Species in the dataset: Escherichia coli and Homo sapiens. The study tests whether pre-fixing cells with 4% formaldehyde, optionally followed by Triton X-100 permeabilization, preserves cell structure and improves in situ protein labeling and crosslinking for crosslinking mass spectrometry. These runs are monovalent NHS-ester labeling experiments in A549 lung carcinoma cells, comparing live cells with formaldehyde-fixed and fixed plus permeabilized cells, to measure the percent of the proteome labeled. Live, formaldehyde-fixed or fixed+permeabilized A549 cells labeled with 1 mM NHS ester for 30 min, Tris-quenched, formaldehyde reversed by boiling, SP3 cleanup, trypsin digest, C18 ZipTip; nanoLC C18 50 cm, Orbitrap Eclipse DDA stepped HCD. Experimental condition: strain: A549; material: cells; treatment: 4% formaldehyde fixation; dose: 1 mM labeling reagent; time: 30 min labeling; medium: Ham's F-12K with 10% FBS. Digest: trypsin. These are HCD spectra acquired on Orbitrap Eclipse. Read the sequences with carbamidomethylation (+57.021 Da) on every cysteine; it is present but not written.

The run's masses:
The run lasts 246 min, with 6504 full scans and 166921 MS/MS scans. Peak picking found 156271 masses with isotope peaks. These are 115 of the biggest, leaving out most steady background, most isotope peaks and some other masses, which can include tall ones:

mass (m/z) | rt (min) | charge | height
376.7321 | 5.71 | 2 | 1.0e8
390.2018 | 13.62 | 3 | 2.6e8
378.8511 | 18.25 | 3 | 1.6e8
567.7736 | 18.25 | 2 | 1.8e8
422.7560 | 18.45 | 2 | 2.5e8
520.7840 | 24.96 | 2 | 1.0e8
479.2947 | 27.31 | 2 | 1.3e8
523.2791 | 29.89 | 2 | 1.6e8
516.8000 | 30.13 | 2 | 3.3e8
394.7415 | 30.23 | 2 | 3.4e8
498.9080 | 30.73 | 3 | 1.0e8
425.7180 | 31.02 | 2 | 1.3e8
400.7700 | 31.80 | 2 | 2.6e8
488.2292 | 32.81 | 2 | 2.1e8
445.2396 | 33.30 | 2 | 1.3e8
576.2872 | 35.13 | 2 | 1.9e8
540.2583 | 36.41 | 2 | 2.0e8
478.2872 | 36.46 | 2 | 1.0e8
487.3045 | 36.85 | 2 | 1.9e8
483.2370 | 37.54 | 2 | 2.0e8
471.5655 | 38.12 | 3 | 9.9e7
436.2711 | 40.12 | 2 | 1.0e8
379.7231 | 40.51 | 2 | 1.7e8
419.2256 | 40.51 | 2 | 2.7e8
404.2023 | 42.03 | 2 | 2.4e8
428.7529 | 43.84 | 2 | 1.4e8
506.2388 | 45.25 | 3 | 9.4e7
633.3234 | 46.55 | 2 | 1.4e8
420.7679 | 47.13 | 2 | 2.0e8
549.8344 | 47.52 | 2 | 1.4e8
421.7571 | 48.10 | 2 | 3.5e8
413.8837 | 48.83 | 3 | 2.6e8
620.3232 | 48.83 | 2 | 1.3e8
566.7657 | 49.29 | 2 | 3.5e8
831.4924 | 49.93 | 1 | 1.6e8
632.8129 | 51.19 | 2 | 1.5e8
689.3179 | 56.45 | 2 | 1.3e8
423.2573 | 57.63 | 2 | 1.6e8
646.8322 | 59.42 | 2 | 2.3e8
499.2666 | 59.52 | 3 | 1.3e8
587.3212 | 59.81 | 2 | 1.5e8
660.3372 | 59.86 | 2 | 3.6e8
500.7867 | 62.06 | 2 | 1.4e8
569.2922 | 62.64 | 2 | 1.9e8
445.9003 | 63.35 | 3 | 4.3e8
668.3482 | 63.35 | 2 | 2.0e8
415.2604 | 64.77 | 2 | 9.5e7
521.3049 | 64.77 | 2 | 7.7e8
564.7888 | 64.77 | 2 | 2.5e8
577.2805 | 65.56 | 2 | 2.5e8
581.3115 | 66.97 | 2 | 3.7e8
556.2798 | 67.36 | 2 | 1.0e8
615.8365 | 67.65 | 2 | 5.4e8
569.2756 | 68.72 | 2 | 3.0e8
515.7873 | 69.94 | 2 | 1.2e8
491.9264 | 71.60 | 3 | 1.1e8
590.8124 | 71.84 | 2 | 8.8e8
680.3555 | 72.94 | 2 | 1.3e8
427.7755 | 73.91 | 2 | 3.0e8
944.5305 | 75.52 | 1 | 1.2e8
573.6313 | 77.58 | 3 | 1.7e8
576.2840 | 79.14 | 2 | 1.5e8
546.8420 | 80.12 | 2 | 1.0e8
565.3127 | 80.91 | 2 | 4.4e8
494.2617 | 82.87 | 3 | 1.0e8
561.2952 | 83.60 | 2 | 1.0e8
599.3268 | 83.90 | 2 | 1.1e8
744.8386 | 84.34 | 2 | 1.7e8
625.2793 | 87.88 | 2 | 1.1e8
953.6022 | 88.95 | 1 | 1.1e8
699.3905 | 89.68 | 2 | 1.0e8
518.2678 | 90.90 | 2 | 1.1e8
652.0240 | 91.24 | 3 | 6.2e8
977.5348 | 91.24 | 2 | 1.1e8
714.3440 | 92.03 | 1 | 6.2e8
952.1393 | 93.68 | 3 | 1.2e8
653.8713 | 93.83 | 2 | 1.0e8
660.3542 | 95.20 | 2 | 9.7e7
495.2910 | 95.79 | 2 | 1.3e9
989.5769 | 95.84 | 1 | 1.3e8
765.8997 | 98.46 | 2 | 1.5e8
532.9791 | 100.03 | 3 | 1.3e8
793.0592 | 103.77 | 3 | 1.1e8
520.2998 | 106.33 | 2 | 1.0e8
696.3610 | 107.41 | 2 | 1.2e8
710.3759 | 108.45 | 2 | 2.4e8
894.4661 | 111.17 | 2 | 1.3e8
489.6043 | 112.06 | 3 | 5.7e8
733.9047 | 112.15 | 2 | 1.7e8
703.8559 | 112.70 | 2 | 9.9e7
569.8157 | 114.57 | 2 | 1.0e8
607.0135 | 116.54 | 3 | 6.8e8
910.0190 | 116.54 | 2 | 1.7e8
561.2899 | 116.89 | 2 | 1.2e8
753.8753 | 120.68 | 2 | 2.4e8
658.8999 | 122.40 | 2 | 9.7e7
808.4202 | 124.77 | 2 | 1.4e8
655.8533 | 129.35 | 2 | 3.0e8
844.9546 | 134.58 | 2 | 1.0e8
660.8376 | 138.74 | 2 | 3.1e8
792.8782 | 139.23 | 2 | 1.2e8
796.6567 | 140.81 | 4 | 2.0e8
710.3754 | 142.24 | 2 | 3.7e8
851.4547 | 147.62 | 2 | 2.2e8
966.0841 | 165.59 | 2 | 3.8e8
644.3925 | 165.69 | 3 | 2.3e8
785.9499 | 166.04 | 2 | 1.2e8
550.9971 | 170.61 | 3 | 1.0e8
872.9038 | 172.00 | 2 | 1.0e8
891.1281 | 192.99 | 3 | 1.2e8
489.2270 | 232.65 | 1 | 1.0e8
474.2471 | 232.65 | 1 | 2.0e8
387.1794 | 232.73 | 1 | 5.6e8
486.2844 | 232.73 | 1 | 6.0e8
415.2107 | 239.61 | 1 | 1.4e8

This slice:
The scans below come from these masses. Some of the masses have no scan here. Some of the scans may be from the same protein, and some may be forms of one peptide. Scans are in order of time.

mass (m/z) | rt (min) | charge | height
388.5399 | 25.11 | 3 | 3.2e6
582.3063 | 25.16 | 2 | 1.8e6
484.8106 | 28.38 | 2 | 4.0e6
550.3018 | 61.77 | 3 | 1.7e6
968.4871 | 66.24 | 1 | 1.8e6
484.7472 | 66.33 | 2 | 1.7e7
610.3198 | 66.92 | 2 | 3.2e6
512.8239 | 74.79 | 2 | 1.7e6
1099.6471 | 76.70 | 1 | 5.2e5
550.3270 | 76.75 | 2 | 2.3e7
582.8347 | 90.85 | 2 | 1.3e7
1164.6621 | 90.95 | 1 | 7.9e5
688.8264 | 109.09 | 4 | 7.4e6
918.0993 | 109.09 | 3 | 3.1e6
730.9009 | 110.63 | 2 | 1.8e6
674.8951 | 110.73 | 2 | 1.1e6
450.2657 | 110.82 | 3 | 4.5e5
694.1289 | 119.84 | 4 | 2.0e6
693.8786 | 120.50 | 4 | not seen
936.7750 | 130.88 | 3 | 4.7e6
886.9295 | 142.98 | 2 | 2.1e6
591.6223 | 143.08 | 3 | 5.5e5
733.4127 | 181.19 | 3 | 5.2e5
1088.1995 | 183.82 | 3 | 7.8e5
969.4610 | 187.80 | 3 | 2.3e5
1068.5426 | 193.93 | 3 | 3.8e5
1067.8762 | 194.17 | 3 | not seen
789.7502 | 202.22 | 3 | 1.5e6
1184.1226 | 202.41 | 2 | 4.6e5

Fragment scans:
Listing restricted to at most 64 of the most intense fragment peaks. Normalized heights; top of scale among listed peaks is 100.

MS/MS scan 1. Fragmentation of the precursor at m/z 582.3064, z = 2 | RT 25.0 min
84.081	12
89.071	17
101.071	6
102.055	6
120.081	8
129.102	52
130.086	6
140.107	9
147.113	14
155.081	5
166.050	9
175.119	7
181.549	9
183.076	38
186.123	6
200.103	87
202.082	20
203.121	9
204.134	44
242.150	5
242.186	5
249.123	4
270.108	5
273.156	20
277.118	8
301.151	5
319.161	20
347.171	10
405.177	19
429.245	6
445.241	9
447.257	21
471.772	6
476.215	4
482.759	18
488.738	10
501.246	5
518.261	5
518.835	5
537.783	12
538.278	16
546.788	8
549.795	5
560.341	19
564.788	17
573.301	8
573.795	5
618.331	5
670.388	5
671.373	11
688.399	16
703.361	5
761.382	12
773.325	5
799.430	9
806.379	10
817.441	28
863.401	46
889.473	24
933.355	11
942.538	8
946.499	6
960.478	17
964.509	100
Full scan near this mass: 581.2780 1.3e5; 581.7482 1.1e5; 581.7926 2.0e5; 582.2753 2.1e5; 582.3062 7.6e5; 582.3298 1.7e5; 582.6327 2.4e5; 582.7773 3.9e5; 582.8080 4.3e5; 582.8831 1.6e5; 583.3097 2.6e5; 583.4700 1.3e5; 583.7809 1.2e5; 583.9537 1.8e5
ID: AQFEQLKDGK, probability 99%
From: Plectin (PLEC, Q15149)
Marked peaks:
84.081: imm K-NH3
101.071: imm Q
102.055: imm E
120.081: imm F
129.102: y1-H2O
130.086: y1-NH3
147.113: y1
183.076: b2-NH3
186.123: y2-H2O
200.103: b2
204.134: y2
242.150: internal-QL
242.186: internal-LK
249.123: internal-FE-CO
277.118: internal-FE
301.151: y3-H2O
319.161: y3
347.171: b3
405.177: internal-QFE
429.245: y4-H2O
447.257: y4
476.215: b4
482.759: y8²⁺
518.261: internal-FEQL
537.783: y9-H2O²⁺
538.278: y9-NH3²⁺
546.788: y9²⁺
560.341: y5
573.301: precursor-H2O²⁺
573.795: precursor-NH3²⁺
670.388: y6-H2O
671.373: y6-NH3
688.399: y6
799.430: y7-H2O
817.441: y7
946.499: y8-H2O
960.478: b8
964.509: y8

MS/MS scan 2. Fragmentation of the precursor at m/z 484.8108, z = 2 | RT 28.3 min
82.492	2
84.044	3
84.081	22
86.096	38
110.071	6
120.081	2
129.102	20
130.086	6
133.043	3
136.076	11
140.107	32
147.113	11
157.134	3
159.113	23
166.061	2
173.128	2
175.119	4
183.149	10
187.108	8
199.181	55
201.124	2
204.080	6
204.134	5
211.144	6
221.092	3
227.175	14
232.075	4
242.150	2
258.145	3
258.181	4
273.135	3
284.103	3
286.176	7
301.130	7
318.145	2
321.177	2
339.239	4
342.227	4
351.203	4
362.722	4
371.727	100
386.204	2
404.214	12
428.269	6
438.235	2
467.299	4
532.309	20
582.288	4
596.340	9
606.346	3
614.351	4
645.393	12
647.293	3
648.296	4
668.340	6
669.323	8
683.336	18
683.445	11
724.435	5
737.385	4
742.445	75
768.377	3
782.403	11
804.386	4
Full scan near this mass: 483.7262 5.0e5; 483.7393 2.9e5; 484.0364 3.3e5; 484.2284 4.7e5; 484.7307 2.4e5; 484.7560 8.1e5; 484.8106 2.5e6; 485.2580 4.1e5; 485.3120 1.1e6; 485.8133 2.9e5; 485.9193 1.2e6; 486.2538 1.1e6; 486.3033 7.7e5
ID: LLPLKGAEK, probability 99%
From: Plectin (PLEC, Q15149)
Marked peaks:
84.044: imm E-H2O
84.081: imm K-NH3
86.096: imm L/I
129.102: y1-H2O
130.086: y1-NH3
147.113: y1
183.149: internal-LP-CO
199.181: a2
211.144: internal-LP
227.175: b2
258.145: y2-H2O
339.239: internal-PLK
362.722: y7-H2O²⁺
371.727: y7²⁺
386.204: y4-H2O
404.214: y4
428.269: y8²⁺
467.299: internal-PLKGA
532.309: y5
596.340: internal-PLKGAE
645.393: y6
724.435: y7-H2O
742.445: y7

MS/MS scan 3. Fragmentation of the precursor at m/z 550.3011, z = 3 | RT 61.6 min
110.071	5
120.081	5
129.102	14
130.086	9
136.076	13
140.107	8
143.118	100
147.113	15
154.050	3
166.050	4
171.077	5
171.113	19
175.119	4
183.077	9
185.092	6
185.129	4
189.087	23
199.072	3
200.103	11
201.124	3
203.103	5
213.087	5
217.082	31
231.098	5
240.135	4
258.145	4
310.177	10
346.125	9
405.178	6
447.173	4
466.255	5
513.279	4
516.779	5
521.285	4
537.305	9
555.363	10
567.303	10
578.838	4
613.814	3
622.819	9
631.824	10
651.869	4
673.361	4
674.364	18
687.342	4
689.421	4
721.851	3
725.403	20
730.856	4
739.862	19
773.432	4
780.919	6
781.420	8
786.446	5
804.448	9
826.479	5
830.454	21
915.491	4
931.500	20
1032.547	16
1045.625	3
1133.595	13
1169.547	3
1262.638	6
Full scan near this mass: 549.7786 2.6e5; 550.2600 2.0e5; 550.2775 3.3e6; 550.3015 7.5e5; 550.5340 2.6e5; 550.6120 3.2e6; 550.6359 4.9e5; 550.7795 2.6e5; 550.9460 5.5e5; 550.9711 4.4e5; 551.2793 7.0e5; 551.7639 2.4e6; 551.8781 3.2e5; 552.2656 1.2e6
ID: AQFEQLKDGK[+56.0262]TTVK, probability 40%
From: Plectin (PLEC, Q15149), if the peptide is right
Marked peaks:
120.081: imm F
129.102: y1-H2O
130.086: y1-NH3
147.113: y1
183.077: b2-NH3
200.103: b2
578.838: y10-NH3²⁺
651.869: y11²⁺
689.421: y6
725.403: y12²⁺
780.919: y13-NH3²⁺
781.420: y13-NH3²⁺ M+1
804.448: y7
1045.625: y9

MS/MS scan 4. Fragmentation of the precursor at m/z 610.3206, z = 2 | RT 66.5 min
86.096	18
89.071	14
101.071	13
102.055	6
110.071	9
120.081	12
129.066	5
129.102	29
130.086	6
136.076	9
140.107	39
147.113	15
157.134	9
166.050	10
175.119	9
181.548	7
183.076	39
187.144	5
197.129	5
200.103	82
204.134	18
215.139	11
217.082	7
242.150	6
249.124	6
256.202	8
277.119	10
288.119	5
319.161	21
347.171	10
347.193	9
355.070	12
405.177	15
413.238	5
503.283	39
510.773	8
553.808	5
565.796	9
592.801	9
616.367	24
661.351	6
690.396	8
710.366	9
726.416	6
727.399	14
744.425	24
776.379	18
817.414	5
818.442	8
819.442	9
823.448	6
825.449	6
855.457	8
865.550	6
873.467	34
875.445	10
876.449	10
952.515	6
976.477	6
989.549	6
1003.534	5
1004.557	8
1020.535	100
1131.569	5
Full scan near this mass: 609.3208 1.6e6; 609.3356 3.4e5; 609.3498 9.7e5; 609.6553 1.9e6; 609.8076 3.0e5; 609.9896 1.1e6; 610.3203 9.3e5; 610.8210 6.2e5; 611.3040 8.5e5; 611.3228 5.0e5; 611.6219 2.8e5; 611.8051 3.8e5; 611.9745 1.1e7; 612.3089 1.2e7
Against scan 1, the neutral mass is about 56.03 Da heavier. Recurring here: scan 1's b2, b3, y1, y2 and y3. Shifted by that mass: that scan's y4 to 503.283, y5 to 616.367, y6 to 744.425, y7 to 873.467, y8 to 1020.535.
ID: AQFEQLK[+56.0262]DGK, probability 90%
From: Plectin (PLEC, Q15149)
Marked peaks:
86.096: imm L/I
101.071: imm Q
102.055: imm E
120.081: imm F
129.102: y1-H2O
130.086: y1-NH3
147.113: y1
183.076: b2-NH3
200.103: b2
204.134: y2
242.150: internal-QL
249.124: internal-FE-CO
277.119: internal-FE
319.161: y3
347.171: b3
405.177: internal-QFE
413.238: internal-LK[+56.0262]D
503.283: y4
510.773: y8²⁺
565.796: y9-H2O²⁺
616.367: y5
726.416: y6-H2O
727.399: y6-NH3
744.425: y6
855.457: y7-H2O
873.467: y7
1020.535: y8
1131.569: y9-NH3

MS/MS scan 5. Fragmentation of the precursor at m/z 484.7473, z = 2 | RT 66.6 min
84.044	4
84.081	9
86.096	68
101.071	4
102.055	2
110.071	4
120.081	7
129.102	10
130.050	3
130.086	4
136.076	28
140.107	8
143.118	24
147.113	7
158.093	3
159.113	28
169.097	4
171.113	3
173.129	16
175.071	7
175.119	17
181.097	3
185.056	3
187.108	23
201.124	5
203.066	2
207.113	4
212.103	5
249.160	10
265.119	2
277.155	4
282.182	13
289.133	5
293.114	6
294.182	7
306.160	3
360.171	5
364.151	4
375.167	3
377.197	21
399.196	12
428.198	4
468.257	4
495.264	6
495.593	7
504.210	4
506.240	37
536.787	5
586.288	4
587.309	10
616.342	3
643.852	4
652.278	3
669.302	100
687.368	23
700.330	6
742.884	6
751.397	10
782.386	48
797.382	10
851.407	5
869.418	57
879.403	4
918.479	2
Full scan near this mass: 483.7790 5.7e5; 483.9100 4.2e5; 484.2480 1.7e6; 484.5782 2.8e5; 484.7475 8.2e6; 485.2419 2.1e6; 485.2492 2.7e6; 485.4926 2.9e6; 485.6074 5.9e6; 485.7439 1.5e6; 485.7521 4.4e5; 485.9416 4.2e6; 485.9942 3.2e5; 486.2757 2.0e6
ID: VSIYEAMR, probability 99%
From: Plectin (PLEC, Q15149)
Marked peaks:
84.044: imm E-H2O
86.096: imm L/I
102.055: imm E
136.076: imm Y
158.093: y1-NH3
159.113: a2
169.097: b2-H2O
173.129: internal-SI-CO
175.119: y1
187.108: b2
201.124: internal-SI
249.160: internal-IY-CO
265.119: internal-YE-CO
277.155: internal-IY
282.182: b3-H2O
289.133: y2-NH3
293.114: internal-YE
306.160: y2
360.171: y3-NH3
364.151: internal-YEA
377.197: y3
506.240: y4
652.278: y5-NH3
669.302: y5
782.386: y6
851.407: y7-H2O
869.418: y7

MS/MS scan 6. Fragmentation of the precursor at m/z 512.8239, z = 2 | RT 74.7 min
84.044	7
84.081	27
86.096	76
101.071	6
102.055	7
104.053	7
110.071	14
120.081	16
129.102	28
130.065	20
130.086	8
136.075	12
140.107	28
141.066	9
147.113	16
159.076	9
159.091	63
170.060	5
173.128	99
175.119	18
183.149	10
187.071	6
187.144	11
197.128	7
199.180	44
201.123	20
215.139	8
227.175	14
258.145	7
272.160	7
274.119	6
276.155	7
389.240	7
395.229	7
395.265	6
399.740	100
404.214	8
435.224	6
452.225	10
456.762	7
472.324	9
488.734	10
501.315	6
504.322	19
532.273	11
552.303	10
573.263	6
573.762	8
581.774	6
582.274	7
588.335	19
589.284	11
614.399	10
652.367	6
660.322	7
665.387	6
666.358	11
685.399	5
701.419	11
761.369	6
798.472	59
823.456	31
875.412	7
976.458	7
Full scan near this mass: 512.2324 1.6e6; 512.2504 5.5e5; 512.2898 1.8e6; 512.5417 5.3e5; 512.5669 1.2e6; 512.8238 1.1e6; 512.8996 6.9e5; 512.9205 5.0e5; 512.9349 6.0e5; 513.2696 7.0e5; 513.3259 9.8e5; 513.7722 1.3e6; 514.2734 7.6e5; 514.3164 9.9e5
Relative to scan 2, this peptide measures about 56.03 Da heavier. Recurring here: scan 2's b2, y1 and y4. Moved by the same mass, divided by the ion's charge: that scan's y5 to 588.335, y6 to 701.419, y7 to 798.472, y7²⁺ to 399.740.
ID: LLPLK[+56.0262]GAEK, probability 90%
From: Plectin (PLEC, Q15149)
Marked peaks:
84.044: imm E-H2O
84.081: imm K-NH3
86.096: imm L/I
102.055: imm E
129.102: y1-H2O
130.086: y1-NH3
147.113: y1
199.180: a2
227.175: b2
258.145: y2-H2O
276.155: y2
395.265: internal-PLK[+56.0262]
399.740: y7²⁺
404.214: y4
588.335: y5
652.367: internal-PLK[+56.0262]GAE
701.419: y6
798.472: y7

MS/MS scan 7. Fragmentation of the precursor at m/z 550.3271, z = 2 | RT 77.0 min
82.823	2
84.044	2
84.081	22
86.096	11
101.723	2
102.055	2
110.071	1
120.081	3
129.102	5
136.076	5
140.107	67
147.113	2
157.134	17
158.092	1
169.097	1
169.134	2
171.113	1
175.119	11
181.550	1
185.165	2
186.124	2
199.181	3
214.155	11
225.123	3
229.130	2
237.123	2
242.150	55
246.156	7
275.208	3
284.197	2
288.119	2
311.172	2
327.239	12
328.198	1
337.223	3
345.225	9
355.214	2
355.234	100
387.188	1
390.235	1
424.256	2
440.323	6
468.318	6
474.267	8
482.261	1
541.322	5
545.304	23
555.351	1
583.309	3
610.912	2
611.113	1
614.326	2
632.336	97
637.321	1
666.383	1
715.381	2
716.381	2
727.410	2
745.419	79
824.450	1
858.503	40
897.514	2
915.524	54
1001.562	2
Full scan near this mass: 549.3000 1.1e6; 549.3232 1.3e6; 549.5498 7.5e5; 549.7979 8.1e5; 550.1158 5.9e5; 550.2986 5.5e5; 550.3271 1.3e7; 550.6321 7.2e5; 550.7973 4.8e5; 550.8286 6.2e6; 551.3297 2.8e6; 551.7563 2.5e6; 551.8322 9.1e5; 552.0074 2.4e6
ID: K[+56.0262]GLLSAEVAR, probability 90%
From: Plectin (PLEC, Q15149)
Marked peaks:
84.044: imm E-H2O
86.096: imm L/I
102.055: imm E
157.134: a1
158.092: y1-NH3
171.113: internal-GL
175.119: y1
214.155: a2
225.123: b2-NH3
229.130: y2-NH3
242.150: b2
246.156: y2
284.197: internal-GLL
288.119: internal-SAE
327.239: a3
328.198: y3-NH3
337.223: b3-H2O
345.225: y3
355.234: b3
387.188: internal-SAEV
440.323: a4
468.318: b4
474.267: y4
541.322: precursor-H2O²⁺
545.304: y5
555.351: b5
614.326: y6-H2O
632.336: y6
727.410: y7-H2O
745.419: y7
858.503: y8
897.514: y9-H2O
915.524: y9

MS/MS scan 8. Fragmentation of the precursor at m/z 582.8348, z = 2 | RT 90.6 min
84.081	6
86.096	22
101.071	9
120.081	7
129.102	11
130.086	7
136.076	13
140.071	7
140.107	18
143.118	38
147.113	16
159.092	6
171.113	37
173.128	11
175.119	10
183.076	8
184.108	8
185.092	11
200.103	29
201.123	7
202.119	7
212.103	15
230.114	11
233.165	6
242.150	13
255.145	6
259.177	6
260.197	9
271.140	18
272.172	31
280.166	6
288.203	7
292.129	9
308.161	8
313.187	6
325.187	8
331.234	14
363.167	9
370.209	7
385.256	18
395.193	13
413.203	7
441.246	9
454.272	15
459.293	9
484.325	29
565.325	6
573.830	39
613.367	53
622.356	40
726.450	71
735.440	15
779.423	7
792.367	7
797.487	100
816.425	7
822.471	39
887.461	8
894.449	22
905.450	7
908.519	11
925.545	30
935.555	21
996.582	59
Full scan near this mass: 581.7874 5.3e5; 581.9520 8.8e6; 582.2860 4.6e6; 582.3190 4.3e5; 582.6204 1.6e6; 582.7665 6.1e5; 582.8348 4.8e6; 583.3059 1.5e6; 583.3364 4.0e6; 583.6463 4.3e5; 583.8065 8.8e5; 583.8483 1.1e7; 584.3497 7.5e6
ID: QTLSIYQALK, probability 99%
From: Plectin (PLEC, Q15149)
Marked peaks:
84.081: imm K-NH3
86.096: imm L/I
101.071: a1
129.102: y1-H2O
130.086: y1-NH3
136.076: imm Y
147.113: y1
202.119: a2
212.103: b2-H2O
230.114: b2
260.197: y2
313.187: internal-QAL
325.187: b3-H2O
331.234: y3
363.167: internal-YQA
413.203: b4-NH3
459.293: y4
573.830: precursor-H2O²⁺
622.356: y5
735.440: y6
816.425: b7-H2O
822.471: y7
887.461: b8-H2O
935.555: y8

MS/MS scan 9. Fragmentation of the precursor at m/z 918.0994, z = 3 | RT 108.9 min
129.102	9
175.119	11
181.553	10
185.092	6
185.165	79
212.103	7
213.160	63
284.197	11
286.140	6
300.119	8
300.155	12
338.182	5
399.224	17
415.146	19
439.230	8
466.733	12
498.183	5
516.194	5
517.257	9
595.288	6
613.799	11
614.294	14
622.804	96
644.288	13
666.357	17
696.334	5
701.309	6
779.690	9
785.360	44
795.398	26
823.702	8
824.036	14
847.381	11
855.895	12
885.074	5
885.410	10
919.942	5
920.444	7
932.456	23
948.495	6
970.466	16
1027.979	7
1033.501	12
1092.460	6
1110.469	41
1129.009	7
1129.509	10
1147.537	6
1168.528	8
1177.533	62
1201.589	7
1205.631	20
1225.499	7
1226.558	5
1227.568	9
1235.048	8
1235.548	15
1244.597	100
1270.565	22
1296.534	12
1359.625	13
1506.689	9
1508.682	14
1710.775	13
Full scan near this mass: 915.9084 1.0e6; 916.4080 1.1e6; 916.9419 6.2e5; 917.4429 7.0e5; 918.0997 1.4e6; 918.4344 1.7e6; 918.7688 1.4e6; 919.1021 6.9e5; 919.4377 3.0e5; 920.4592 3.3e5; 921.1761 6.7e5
ID: VLADPSDDTKGFFDPNTHENLTYR, probability 99%
From: Plectin (PLEC, Q15149)
Marked peaks:
175.119: y1
185.092: internal-PS
185.165: a2
212.103: internal-PN
213.160: b2
284.197: b3
300.119: internal-DPS
300.155: internal-LAD
338.182: y2
399.224: b4
415.146: internal-DPSD
439.230: y3
466.733: y7²⁺
516.194: internal-PSDDT
517.257: y8²⁺
613.799: y10-H2O²⁺
614.294: y10-NH3²⁺
622.804: y10²⁺
644.288: internal-PSDDTK
666.357: y5
795.398: y6
823.702: y21³⁺
824.036: y21³⁺ M+1
847.381: y14-NH3²⁺
855.895: y14²⁺
885.074: y23³⁺
885.410: y23³⁺ M+1
919.942: y15²⁺
920.444: y15²⁺ M+1
932.456: y7
970.466: y16²⁺
1027.979: y17²⁺
1033.501: y8
1129.009: y19²⁺
1129.509: y19²⁺ M+1
1147.537: y9
1168.528: y20-H2O²⁺
1177.533: y20²⁺
1227.568: y10-NH3
1235.048: y21²⁺
1235.548: y21²⁺ M+1
1244.597: y10
1270.565: y22²⁺
1359.625: y11
1506.689: y12
1508.682: b14
1710.775: y14

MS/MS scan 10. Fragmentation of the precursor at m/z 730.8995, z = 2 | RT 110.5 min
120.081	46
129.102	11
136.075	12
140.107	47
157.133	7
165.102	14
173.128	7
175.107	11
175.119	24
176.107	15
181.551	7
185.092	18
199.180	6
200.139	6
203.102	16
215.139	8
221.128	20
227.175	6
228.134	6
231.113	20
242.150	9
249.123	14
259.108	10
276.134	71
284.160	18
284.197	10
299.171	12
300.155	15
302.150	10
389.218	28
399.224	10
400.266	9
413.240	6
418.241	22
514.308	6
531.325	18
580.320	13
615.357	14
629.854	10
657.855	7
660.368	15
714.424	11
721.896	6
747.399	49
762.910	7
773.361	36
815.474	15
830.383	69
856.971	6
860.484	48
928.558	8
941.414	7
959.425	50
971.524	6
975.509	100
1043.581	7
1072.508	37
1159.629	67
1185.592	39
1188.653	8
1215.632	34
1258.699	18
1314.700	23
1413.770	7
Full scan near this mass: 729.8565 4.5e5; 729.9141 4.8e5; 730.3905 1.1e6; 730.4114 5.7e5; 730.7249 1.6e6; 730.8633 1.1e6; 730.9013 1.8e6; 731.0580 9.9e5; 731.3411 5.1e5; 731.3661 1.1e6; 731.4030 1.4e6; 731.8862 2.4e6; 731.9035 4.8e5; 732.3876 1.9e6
ID: TTVK[+56.0262]DLSELGSVR, probability 90%
From: Plectin (PLEC, Q15149)
Marked peaks:
175.107: a2
175.119: y1
185.092: b2-H2O
203.102: b2
284.160: b3-H2O
300.155: internal-ELG
399.224: internal-VK[+56.0262]D
413.240: internal-K[+56.0262]DL
418.241: y4
531.325: y5
580.320: y10²⁺
629.854: y11²⁺
660.368: y6
721.896: precursor-H2O²⁺
747.399: y7
860.484: y8
975.509: y9
1159.629: y10
1258.699: y11

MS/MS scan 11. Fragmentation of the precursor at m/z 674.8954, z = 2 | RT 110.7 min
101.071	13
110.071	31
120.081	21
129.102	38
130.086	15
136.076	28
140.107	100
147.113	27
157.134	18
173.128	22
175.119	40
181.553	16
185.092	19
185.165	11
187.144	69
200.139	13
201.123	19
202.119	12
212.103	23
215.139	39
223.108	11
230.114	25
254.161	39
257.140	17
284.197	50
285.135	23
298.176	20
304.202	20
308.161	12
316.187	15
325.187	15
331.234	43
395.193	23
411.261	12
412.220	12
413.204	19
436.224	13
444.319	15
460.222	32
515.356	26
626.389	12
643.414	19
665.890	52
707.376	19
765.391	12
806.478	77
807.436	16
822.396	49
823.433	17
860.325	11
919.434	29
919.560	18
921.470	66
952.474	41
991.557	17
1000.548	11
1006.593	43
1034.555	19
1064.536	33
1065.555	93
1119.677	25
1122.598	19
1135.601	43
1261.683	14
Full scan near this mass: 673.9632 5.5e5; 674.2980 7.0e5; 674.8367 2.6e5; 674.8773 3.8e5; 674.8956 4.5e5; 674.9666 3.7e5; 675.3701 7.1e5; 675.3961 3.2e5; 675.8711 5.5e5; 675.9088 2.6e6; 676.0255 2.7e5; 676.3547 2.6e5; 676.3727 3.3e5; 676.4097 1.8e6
Compared with scan 8, this peptide measures about 184.12 Da heavier. Shared peaks include scan 8's b2 and y1. Shifted by that mass: that scan's y2 to 444.319 (y3 here), y3 to 515.356 (y4 here), y4 to 643.414 (y5 here), y5 to 806.478 (y6 here), y6 to 919.560 (y7 here).
ID: QTLSIYQALK[+56.0262]K, probability 90%
From: Plectin (PLEC, Q15149)
Marked peaks:
101.071: a1
129.102: y1-H2O
130.086: y1-NH3
136.076: imm Y
147.113: y1
202.119: a2
212.103: b2-H2O
230.114: b2
325.187: b3-H2O
331.234: y2
412.220: b4-H2O
413.204: b4-NH3
444.319: y3
515.356: y4
626.389: y5-NH3
643.414: y5
665.890: precursor-H2O²⁺
806.478: y6
919.560: y7
1000.548: b9-H2O
1006.593: y8
1119.677: y9

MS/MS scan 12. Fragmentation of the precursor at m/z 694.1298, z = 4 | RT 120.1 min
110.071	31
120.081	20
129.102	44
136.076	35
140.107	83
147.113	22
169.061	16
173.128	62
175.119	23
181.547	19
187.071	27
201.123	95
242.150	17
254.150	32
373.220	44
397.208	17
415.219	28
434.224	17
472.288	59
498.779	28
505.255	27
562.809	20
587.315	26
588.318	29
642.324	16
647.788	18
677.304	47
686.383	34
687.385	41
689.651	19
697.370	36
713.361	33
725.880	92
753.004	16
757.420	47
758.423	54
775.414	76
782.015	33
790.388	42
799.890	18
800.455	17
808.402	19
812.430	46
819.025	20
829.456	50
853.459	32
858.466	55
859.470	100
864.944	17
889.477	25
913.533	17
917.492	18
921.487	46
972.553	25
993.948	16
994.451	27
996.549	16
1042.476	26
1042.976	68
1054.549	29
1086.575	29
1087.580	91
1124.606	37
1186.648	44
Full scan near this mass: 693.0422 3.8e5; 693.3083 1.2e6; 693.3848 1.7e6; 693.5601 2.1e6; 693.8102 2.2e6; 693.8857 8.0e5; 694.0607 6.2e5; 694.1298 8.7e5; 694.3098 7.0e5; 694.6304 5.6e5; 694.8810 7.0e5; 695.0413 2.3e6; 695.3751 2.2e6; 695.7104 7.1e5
ID: LYVHEAVK[+56.0262]AGVVGPELHEQLLSAEK selected as M+1, probability 90%
From: Plectin (PLEC, Q15149)
Marked peaks:
110.071: imm H
129.102: y1-H2O
136.076: imm Y
147.113: y1
254.150: internal-VGP
397.208: internal-GPEL
434.224: y4
498.779: b8²⁺
562.809: b10²⁺
642.324: b5
687.385: y19³⁺
697.370: y12²⁺
713.361: b6
725.880: y13²⁺
775.414: y14²⁺
812.430: b7
853.459: y16²⁺
917.492: y8
996.549: b8
1054.549: y9
1124.606: b10

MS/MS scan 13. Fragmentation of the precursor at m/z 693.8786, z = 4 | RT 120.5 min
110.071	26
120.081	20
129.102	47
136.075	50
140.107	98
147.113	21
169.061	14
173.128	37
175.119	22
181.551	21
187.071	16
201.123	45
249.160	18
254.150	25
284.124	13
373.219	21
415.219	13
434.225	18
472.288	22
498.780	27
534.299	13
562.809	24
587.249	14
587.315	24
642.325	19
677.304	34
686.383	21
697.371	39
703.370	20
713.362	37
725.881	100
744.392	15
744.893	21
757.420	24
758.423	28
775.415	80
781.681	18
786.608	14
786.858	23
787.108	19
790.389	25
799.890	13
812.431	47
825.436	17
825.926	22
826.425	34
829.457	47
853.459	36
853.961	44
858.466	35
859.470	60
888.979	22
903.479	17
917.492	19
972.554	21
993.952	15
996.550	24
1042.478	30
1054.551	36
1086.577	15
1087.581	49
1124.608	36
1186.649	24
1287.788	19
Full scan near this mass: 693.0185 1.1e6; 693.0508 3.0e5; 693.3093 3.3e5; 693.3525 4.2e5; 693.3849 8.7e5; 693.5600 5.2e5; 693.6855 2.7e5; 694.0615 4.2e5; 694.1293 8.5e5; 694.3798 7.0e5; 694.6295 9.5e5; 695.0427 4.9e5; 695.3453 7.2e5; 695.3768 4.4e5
ID: LYVHEAVK[+56.0262]AGVVGPELHEQLLSAEK, probability 90%
From: Plectin (PLEC, Q15149)
Marked peaks:
110.071: imm H
129.102: y1-H2O
136.075: imm Y
147.113: y1
249.160: a2
254.150: internal-VGP
284.124: internal-GPE
434.225: y4
498.780: b8²⁺
534.299: b9²⁺
562.809: b10²⁺
642.325: b5
697.371: y12²⁺
713.362: b6
725.881: y13²⁺
775.415: y14²⁺
812.431: b7
853.459: y16²⁺
853.961: y16²⁺ M+1
888.979: y17²⁺
917.492: y8
996.550: b8
1054.551: y9
1124.608: b10

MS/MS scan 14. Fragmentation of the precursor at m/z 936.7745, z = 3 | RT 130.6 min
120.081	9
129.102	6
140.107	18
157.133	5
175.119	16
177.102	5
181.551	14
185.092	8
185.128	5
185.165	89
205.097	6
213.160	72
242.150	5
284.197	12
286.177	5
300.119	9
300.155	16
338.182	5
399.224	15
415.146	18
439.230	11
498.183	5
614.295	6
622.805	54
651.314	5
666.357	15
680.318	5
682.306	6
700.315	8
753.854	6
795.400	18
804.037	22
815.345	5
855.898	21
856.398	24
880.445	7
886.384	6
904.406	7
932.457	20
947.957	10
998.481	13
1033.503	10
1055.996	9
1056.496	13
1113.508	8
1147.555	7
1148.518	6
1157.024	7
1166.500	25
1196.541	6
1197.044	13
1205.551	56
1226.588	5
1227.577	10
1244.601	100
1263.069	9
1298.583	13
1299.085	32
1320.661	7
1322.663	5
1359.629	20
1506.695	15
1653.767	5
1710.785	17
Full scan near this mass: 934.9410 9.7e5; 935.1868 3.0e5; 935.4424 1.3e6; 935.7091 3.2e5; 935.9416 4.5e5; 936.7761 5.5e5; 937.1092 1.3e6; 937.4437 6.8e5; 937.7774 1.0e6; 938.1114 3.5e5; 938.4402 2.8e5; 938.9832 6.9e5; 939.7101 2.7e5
Relative to scan 9, this peptide measures about 56.03 Da heavier. The peaks in common include that scan's y8, y9, y10, y10²⁺, y11, y12, y14 and y14²⁺. Moved by the same mass, divided by the ion's charge: scan 9's y15²⁺ to 947.957, y16²⁺ to 998.481, y17²⁺ to 1055.996, y19²⁺ to 1157.024, y20²⁺ to 1205.551.
ID: VLADPSDDTK[+56.0262]GFFDPNTHENLTYR, probability 90%
From: Plectin (PLEC, Q15149)
Marked peaks:
120.081: imm F
157.133: internal-LA-CO
175.119: y1
177.102: internal-GF-CO
185.092: internal-PS
185.128: internal-LA
185.165: a2
205.097: internal-GF
213.160: b2
242.150: internal-K[+56.0262]G
284.197: b3
286.177: internal-TK[+56.0262]
300.119: internal-DPS
300.155: internal-LAD
338.182: y2
399.224: b4
415.146: internal-DPSD
439.230: y3
614.295: y10-NH3²⁺
622.805: y10²⁺
666.357: y5
680.318: y11²⁺
700.315: internal-PSDDTK[+56.0262]
753.854: y12²⁺
795.400: y6
855.898: y14²⁺
856.398: y14²⁺ M+1
932.457: y7
947.957: y15²⁺
998.481: y16²⁺
1033.503: y8
1055.996: y17²⁺
1056.496: y17²⁺ M+1
1113.508: y18²⁺
1147.555: y9
1148.518: y19-NH3²⁺
1157.024: y19²⁺
1196.541: y20-H2O²⁺
1197.044: y20-NH3²⁺
1205.551: y20²⁺
1226.588: y10-H2O
1227.577: y10-NH3
1244.601: y10
1263.069: y21²⁺
1298.583: y22²⁺
1299.085: y22²⁺ M+1
1359.629: y11
1506.695: y12
1653.767: y13
1710.785: y14

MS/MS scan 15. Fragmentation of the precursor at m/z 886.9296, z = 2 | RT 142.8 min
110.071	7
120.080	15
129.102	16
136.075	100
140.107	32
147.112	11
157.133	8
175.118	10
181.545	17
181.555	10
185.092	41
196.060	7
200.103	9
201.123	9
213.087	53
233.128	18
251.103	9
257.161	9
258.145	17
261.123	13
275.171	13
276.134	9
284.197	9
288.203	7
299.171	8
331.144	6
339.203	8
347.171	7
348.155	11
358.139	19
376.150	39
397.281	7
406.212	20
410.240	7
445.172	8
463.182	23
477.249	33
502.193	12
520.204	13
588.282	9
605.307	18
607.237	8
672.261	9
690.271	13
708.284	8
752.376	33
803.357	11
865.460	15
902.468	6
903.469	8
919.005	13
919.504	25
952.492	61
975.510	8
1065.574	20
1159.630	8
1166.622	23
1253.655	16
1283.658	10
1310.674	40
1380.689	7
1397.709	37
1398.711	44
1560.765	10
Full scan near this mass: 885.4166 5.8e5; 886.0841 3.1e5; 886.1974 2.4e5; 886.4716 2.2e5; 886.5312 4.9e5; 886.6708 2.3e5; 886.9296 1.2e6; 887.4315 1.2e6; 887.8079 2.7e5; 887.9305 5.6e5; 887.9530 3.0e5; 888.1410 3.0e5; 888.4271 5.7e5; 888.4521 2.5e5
ID: DPYSGSTISLFQAMQK, probability 99%
From: Plectin (PLEC, Q15149)
Marked peaks:
120.080: imm F
129.102: y1-H2O
136.075: imm Y
147.112: y1
185.092: a2
200.103: internal-QA
201.123: internal-IS
213.087: b2
233.128: internal-PY-CO
251.103: internal-YS
257.161: y2-H2O
258.145: y2-NH3
261.123: internal-PY
275.171: y2
276.134: internal-FQ
331.144: internal-QAM
347.171: internal-FQA
348.155: a3
358.139: b3-H2O
376.150: b3
406.212: y3
445.172: b4-H2O
463.182: b4
477.249: y4
502.193: b5-H2O
520.204: b5
588.282: y5-NH3
605.307: y5
607.237: b6
690.271: b7-H2O
708.284: b7
752.376: y6
803.357: b8-H2O
865.460: y7
952.492: y8
1065.574: y9
1166.622: y10
1253.655: y11
1310.674: y12
1380.689: y13-NH3
1397.709: y13
1398.711: y13 M+1
1560.765: y14

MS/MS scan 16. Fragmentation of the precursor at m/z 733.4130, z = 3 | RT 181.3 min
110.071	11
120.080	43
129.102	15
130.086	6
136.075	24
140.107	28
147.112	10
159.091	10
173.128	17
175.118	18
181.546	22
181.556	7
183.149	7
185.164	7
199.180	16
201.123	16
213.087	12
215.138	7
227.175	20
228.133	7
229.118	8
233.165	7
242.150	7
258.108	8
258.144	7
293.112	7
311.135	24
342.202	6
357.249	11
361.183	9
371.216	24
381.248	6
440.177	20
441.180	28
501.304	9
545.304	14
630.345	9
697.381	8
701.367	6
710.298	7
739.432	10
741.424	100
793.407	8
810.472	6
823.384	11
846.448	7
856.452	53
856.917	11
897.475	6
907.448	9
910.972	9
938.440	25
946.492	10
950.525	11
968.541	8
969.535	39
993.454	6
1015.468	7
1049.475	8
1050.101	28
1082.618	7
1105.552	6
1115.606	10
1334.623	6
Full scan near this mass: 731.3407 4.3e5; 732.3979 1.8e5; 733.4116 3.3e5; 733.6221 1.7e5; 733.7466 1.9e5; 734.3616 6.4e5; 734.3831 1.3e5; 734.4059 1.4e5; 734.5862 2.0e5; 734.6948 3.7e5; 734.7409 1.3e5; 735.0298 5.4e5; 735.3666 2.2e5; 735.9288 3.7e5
ID: LLLEAQAATGFLLDPVK[+56.0262]GER selected as M+1, probability 90%
From: Plectin (PLEC, Q15149)
Marked peaks:
120.080: imm F
175.118: y1
199.180: a2
201.123: internal-LD-CO
213.087: internal-DP
227.175: b2
229.118: internal-LD
242.150: internal-K[+56.0262]G
342.202: internal-LLD
361.183: y3
371.216: y6²⁺
381.248: internal-PVK[+56.0262]
545.304: y4
739.432: b7
741.424: y6
810.472: b8
856.452: y7
950.525: b10-H2O
968.541: b10
969.535: y8
1082.618: y9
1115.606: b11

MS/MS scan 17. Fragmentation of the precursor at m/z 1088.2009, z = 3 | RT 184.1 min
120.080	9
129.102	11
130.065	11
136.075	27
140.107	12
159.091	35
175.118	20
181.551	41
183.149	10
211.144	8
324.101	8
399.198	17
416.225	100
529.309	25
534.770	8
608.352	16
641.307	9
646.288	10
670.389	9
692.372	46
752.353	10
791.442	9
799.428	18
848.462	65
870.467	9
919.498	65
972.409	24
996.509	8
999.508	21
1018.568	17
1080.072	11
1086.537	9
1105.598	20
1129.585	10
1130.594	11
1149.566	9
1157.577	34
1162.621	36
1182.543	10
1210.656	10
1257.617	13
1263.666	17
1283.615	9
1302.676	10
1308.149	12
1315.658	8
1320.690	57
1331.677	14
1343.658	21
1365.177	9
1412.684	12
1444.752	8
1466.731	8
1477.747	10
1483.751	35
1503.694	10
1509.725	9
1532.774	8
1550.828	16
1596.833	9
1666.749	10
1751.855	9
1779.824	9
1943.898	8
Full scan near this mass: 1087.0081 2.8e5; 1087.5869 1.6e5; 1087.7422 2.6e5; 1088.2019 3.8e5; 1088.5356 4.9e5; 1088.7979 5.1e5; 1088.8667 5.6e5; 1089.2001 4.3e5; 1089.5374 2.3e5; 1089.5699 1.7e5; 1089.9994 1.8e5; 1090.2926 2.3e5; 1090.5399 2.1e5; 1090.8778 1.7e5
ID: SLREALEAESAWCYLYGTGSVAGVYLPGSR, probability 99%
From: Plectin (PLEC, Q15149)
Marked peaks:
136.075: imm Y
159.091: imm W
175.118: y1
183.149: internal-LP-CO
211.144: internal-LP
324.101: internal-CY
399.198: y4-NH3
416.225: y4
529.309: y5
534.770: b10-H2O²⁺
670.389: b6
692.372: y6
752.353: b13²⁺
791.442: y7
799.428: b7
848.462: y8
870.467: b8
919.498: y9
999.508: b9
1018.568: y10
1086.537: b10
1105.598: y11
1129.585: a11
1130.594: a11 M+1
1157.577: b11
1162.621: y12
1263.666: y13
1302.676: y14-H2O
1315.658: a12
1320.690: y14
1343.658: b12
1466.731: y15-NH3
1483.751: y15
1503.694: b13
1596.833: y16
1666.749: b14
1779.824: b15

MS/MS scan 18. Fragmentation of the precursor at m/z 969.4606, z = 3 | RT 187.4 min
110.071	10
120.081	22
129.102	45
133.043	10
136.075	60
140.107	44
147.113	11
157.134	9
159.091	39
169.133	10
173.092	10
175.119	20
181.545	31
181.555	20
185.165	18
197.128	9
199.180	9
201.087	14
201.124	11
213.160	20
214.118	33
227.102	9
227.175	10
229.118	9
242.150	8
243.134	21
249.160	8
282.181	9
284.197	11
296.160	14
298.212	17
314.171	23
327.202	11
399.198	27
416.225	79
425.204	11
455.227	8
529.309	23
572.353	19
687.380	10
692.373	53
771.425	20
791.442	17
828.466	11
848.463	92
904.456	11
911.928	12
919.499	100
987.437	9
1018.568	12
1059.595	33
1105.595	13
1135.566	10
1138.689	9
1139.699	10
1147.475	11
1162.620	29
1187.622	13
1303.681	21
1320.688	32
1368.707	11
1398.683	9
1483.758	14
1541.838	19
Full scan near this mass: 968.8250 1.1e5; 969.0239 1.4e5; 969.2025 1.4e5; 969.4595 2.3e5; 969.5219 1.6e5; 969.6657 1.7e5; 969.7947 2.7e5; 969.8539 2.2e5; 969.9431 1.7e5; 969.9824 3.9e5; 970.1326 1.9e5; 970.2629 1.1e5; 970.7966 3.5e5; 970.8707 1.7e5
Compared with scan 17, this peptide measures about 356.22 Da lighter. The peaks in common include scan 17's y7, y8, y9, y10, y11, y12, y14 and y15. Moved by the same mass: scan 17's b6 to 314.171 (b3 here), b12 to 987.437 (b9 here), b13 to 1147.475 (b10 here).
ID: EALEAESAWCYLYGTGSVAGVYLPGSR, probability 99%
From: Plectin (PLEC, Q15149)
Marked peaks:
133.043: imm C(cam)
136.075: imm Y
159.091: imm W
173.092: a2
175.119: y1
201.087: b2
243.134: internal-LE
296.160: b3-H2O
314.171: b3
327.202: internal-VAGV
399.198: y4-NH3
416.225: y4
425.204: b4-H2O
529.309: y5
692.373: y6
791.442: y7
848.463: y8
919.499: y9
987.437: b9
1018.568: y10
1105.595: y11
1147.475: b10
1162.620: y12
1320.688: y14
1483.758: y15

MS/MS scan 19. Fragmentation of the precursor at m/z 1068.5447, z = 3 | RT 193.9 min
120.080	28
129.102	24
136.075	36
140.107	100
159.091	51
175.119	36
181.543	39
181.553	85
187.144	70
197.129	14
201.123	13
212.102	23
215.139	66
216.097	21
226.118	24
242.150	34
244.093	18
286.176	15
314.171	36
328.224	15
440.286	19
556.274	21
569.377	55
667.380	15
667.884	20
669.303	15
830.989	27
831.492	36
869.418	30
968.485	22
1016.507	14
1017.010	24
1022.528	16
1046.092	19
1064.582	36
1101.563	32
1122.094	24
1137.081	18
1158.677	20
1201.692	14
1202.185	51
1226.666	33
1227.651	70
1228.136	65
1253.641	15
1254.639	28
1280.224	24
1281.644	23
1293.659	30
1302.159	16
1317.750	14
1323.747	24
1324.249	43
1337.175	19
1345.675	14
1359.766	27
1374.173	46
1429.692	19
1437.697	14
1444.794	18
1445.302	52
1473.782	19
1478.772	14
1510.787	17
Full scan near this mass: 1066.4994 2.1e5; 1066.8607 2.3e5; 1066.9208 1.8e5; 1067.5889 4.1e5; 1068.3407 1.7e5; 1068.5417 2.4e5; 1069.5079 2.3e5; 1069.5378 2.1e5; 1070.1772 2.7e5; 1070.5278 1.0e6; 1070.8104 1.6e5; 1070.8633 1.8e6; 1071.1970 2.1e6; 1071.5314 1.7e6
ID: TLLQGSGCLAGIYLEDTKEK[+56.0262]VSIYEAMR selected as M+2, probability 35% / TLLQGSGCLAGIYLEDTK[+56.0262]EKVSIYEAMR selected as M+2, probability 5%
Same sequence; the site is what is uncertain.
From: Plectin (PLEC, Q15149), if the peptide is right
Marked peaks under the best match:
136.075: imm Y
175.119: y1
187.144: a2
197.129: b2-H2O
215.139: b2
242.150: internal-LAG
328.224: b3
669.303: y5
869.418: y7
968.485: y8
1016.507: b19-H2O²⁺
1017.010: b19-H2O²⁺ M+1
1281.644: y10
1437.697: y25²⁺
1510.787: y12

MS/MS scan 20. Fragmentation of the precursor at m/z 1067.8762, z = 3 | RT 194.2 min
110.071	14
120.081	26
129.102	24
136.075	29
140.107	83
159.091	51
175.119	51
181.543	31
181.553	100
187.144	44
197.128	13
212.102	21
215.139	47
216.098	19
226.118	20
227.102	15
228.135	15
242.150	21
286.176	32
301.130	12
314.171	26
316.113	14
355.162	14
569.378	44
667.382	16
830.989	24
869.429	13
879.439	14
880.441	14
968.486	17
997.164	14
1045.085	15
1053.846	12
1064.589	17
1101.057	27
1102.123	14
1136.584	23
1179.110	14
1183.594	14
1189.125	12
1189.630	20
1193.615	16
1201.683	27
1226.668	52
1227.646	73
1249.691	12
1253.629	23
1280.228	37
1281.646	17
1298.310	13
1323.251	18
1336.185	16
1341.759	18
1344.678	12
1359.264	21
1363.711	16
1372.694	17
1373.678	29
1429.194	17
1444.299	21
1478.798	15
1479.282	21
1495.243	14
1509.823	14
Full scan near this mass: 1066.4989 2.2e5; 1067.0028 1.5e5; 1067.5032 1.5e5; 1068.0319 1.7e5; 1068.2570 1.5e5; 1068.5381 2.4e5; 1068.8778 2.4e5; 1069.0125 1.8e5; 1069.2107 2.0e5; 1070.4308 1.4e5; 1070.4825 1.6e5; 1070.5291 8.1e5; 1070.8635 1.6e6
ID: unassigned

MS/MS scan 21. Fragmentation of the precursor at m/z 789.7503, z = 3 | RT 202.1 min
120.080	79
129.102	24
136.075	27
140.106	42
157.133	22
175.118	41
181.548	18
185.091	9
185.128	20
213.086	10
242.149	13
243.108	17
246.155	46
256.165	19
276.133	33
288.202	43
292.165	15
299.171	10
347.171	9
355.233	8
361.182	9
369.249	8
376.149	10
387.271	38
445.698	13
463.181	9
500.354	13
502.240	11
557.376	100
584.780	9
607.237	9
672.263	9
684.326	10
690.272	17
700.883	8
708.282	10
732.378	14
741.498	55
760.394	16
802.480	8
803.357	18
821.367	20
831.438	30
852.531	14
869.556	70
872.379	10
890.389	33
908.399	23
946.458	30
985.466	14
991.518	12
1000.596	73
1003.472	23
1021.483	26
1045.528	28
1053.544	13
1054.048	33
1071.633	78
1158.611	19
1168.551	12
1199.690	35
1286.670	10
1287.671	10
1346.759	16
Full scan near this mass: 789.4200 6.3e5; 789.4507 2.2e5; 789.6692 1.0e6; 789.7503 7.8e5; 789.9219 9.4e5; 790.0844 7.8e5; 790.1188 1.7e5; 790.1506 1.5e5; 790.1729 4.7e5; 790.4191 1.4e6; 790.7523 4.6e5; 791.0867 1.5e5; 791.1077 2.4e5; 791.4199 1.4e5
Compared with scan 15, this peptide measures about 594.38 Da heavier. Shared peaks include scan 15's b2, b3, b4, b6 and b7. Shifted by that mass: scan 15's y1 to 741.498 (y6 here), y2 to 869.556 (y7 here), y3 to 1000.596 (y8 here), y4 to 1071.633 (y9 here), y5 to 1199.690 (y10 here).
ID: DPYSGSTISLFQAMQK[+56.0262]GLVLR, probability 90%
From: Plectin (PLEC, Q15149)
Marked peaks:
120.080: imm F
136.075: imm Y
175.118: y1
185.091: a2
213.086: b2
242.149: internal-K[+56.0262]G
276.133: internal-FQ
288.202: y2
347.171: internal-FQA
355.233: internal-K[+56.0262]GL
376.149: b3
387.271: y3
463.181: b4
500.354: y4
557.376: y5
607.237: b6
690.272: b7-H2O
708.282: b7
741.498: y6
803.357: b8-H2O
821.367: b8
852.531: y7-NH3
869.556: y7
890.389: b9-H2O
908.399: b9
1000.596: y8
1003.472: b10-H2O
1021.483: b10
1071.633: y9
1168.551: b11
1199.690: y10
1346.759: y11

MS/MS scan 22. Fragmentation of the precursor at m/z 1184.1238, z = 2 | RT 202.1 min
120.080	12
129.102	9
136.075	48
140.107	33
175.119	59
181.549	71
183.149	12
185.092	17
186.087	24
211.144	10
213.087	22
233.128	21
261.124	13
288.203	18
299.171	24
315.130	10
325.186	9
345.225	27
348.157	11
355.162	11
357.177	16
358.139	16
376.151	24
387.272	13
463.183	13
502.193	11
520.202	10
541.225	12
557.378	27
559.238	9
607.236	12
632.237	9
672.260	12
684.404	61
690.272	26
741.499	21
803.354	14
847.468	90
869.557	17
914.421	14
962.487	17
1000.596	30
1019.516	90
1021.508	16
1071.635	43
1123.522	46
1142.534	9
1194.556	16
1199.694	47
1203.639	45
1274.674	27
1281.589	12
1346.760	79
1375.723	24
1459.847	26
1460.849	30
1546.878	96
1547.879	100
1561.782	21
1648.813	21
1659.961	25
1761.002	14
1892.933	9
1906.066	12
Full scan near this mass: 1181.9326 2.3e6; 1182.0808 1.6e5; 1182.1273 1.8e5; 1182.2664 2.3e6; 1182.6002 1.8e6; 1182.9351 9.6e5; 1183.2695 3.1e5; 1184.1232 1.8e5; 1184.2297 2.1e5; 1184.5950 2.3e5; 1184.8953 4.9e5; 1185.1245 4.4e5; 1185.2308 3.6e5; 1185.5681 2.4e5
Same neutral mass as scan 21, in a different charge state and at about the same time. Recurring here: that scan's y3, y5, y6, y7, y8, y9, y10 and y11.
ID: DPYSGSTISLFQAMQK[+56.0262]GLVLR, probability 90%
From: Plectin (PLEC, Q15149)
Marked peaks:
120.080: imm F
136.075: imm Y
175.119: y1
185.092: a2
213.087: b2
233.128: internal-PY-CO
261.124: internal-PY
288.203: y2
348.157: a3
358.139: b3-H2O
376.151: b3
387.272: y3
463.183: b4
502.193: b5-H2O
520.202: b5
557.378: y5
607.236: b6
690.272: b7-H2O
741.499: y6
803.354: b8-H2O
869.557: y7
1000.596: y8
1071.635: y9
1199.694: y10
1346.760: y11
1459.847: y12
1460.849: y12 M+1
1546.878: y13
1547.879: y13 M+1
1659.961: y14
1761.002: y15

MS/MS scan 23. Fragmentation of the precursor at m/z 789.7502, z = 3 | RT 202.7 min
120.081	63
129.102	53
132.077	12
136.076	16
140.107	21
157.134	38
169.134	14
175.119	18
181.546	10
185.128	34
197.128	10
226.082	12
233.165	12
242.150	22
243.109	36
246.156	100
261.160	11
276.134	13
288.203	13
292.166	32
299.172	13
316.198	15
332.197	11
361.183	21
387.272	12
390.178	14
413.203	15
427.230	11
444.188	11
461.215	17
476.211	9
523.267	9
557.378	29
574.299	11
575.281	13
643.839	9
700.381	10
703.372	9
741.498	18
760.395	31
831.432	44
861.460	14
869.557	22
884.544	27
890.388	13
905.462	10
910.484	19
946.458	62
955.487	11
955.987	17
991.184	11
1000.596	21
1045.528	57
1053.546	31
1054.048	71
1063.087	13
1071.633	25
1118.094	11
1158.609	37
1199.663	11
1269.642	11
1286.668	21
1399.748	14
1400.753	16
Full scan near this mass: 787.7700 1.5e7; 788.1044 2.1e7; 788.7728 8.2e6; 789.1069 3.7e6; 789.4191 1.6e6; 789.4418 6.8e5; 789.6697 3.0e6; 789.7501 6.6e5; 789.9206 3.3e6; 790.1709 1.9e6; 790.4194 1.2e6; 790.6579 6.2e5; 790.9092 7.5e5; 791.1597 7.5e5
ID: DPYSGSTISLFQAMQK[+56.0262]GLVLR, probability 40%
From: Plectin (PLEC, Q15149), if the peptide is right
Marked peaks:
120.081: imm F
136.076: imm Y
175.119: y1
288.203: y2
387.272: y3
557.378: y5
741.498: y6
869.557: y7
890.388: b9-H2O
1000.596: y8
1071.633: y9
1118.094: y20-NH3²⁺

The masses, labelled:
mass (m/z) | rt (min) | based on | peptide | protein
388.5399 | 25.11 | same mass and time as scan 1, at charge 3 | AQFEQLKDGK | PLEC
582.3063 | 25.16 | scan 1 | AQFEQLKDGK | PLEC
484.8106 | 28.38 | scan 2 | LLPLKGAEK | PLEC
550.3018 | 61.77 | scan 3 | AQFEQLKDGK[+56.0262]TTVK (only a guess) | PLEC, if the peptide is right
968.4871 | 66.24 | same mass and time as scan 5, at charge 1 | VSIYEAMR | PLEC
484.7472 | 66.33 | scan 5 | VSIYEAMR | PLEC
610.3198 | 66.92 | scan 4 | AQFEQLK[+56.0262]DGK | PLEC
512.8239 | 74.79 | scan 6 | LLPLK[+56.0262]GAEK | PLEC
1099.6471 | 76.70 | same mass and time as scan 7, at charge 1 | K[+56.0262]GLLSAEVAR | PLEC
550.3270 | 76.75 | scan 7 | K[+56.0262]GLLSAEVAR | PLEC
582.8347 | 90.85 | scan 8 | QTLSIYQALK | PLEC
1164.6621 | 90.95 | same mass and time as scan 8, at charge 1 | QTLSIYQALK | PLEC
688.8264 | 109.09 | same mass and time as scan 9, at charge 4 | VLADPSDDTKGFFDPNTHENLTYR | PLEC
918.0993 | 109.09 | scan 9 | VLADPSDDTKGFFDPNTHENLTYR | PLEC
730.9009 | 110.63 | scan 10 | TTVK[+56.0262]DLSELGSVR | PLEC
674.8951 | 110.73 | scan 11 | QTLSIYQALK[+56.0262]K | PLEC
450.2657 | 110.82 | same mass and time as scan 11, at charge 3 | QTLSIYQALK[+56.0262]K | PLEC
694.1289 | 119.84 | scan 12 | LYVHEAVK[+56.0262]AGVVGPELHEQLLSAEK selected as M+1 | PLEC
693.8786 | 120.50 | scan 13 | LYVHEAVK[+56.0262]AGVVGPELHEQLLSAEK | PLEC
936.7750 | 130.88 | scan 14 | VLADPSDDTK[+56.0262]GFFDPNTHENLTYR | PLEC
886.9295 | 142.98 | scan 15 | DPYSGSTISLFQAMQK | PLEC
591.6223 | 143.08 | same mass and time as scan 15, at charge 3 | DPYSGSTISLFQAMQK | PLEC
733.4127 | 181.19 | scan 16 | LLLEAQAATGFLLDPVK[+56.0262]GER selected as M+1 | PLEC
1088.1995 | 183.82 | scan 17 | SLREALEAESAWCYLYGTGSVAGVYLPGSR | PLEC
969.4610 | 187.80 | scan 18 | EALEAESAWCYLYGTGSVAGVYLPGSR | PLEC
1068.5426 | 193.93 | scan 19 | TLLQGSGCLAGIYLEDTKEK[+56.0262]VSIYEAMR selected as M+2 (only a guess) | PLEC, if the peptide is right
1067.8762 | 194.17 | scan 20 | unlabelled | -
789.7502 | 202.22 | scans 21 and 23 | DPYSGSTISLFQAMQK[+56.0262]GLVLR | PLEC
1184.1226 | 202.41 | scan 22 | DPYSGSTISLFQAMQK[+56.0262]GLVLR | PLEC

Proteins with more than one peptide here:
- Scans 1, 2, 4, 5, 6, 7, 8, 9, 10, 11, 12, 13, 14, 15, 16, 17, 18, 21 and 22: 14 peptides of Plectin (PLEC, Q15149). These scans cover residues 3463-3485, 3506-3513, 3544-3568, 3575-3595, 3638-3661, 3677-3685 and 3809-3878 of its 4684 residues. Scans 3, 19 and 23 may belong here too.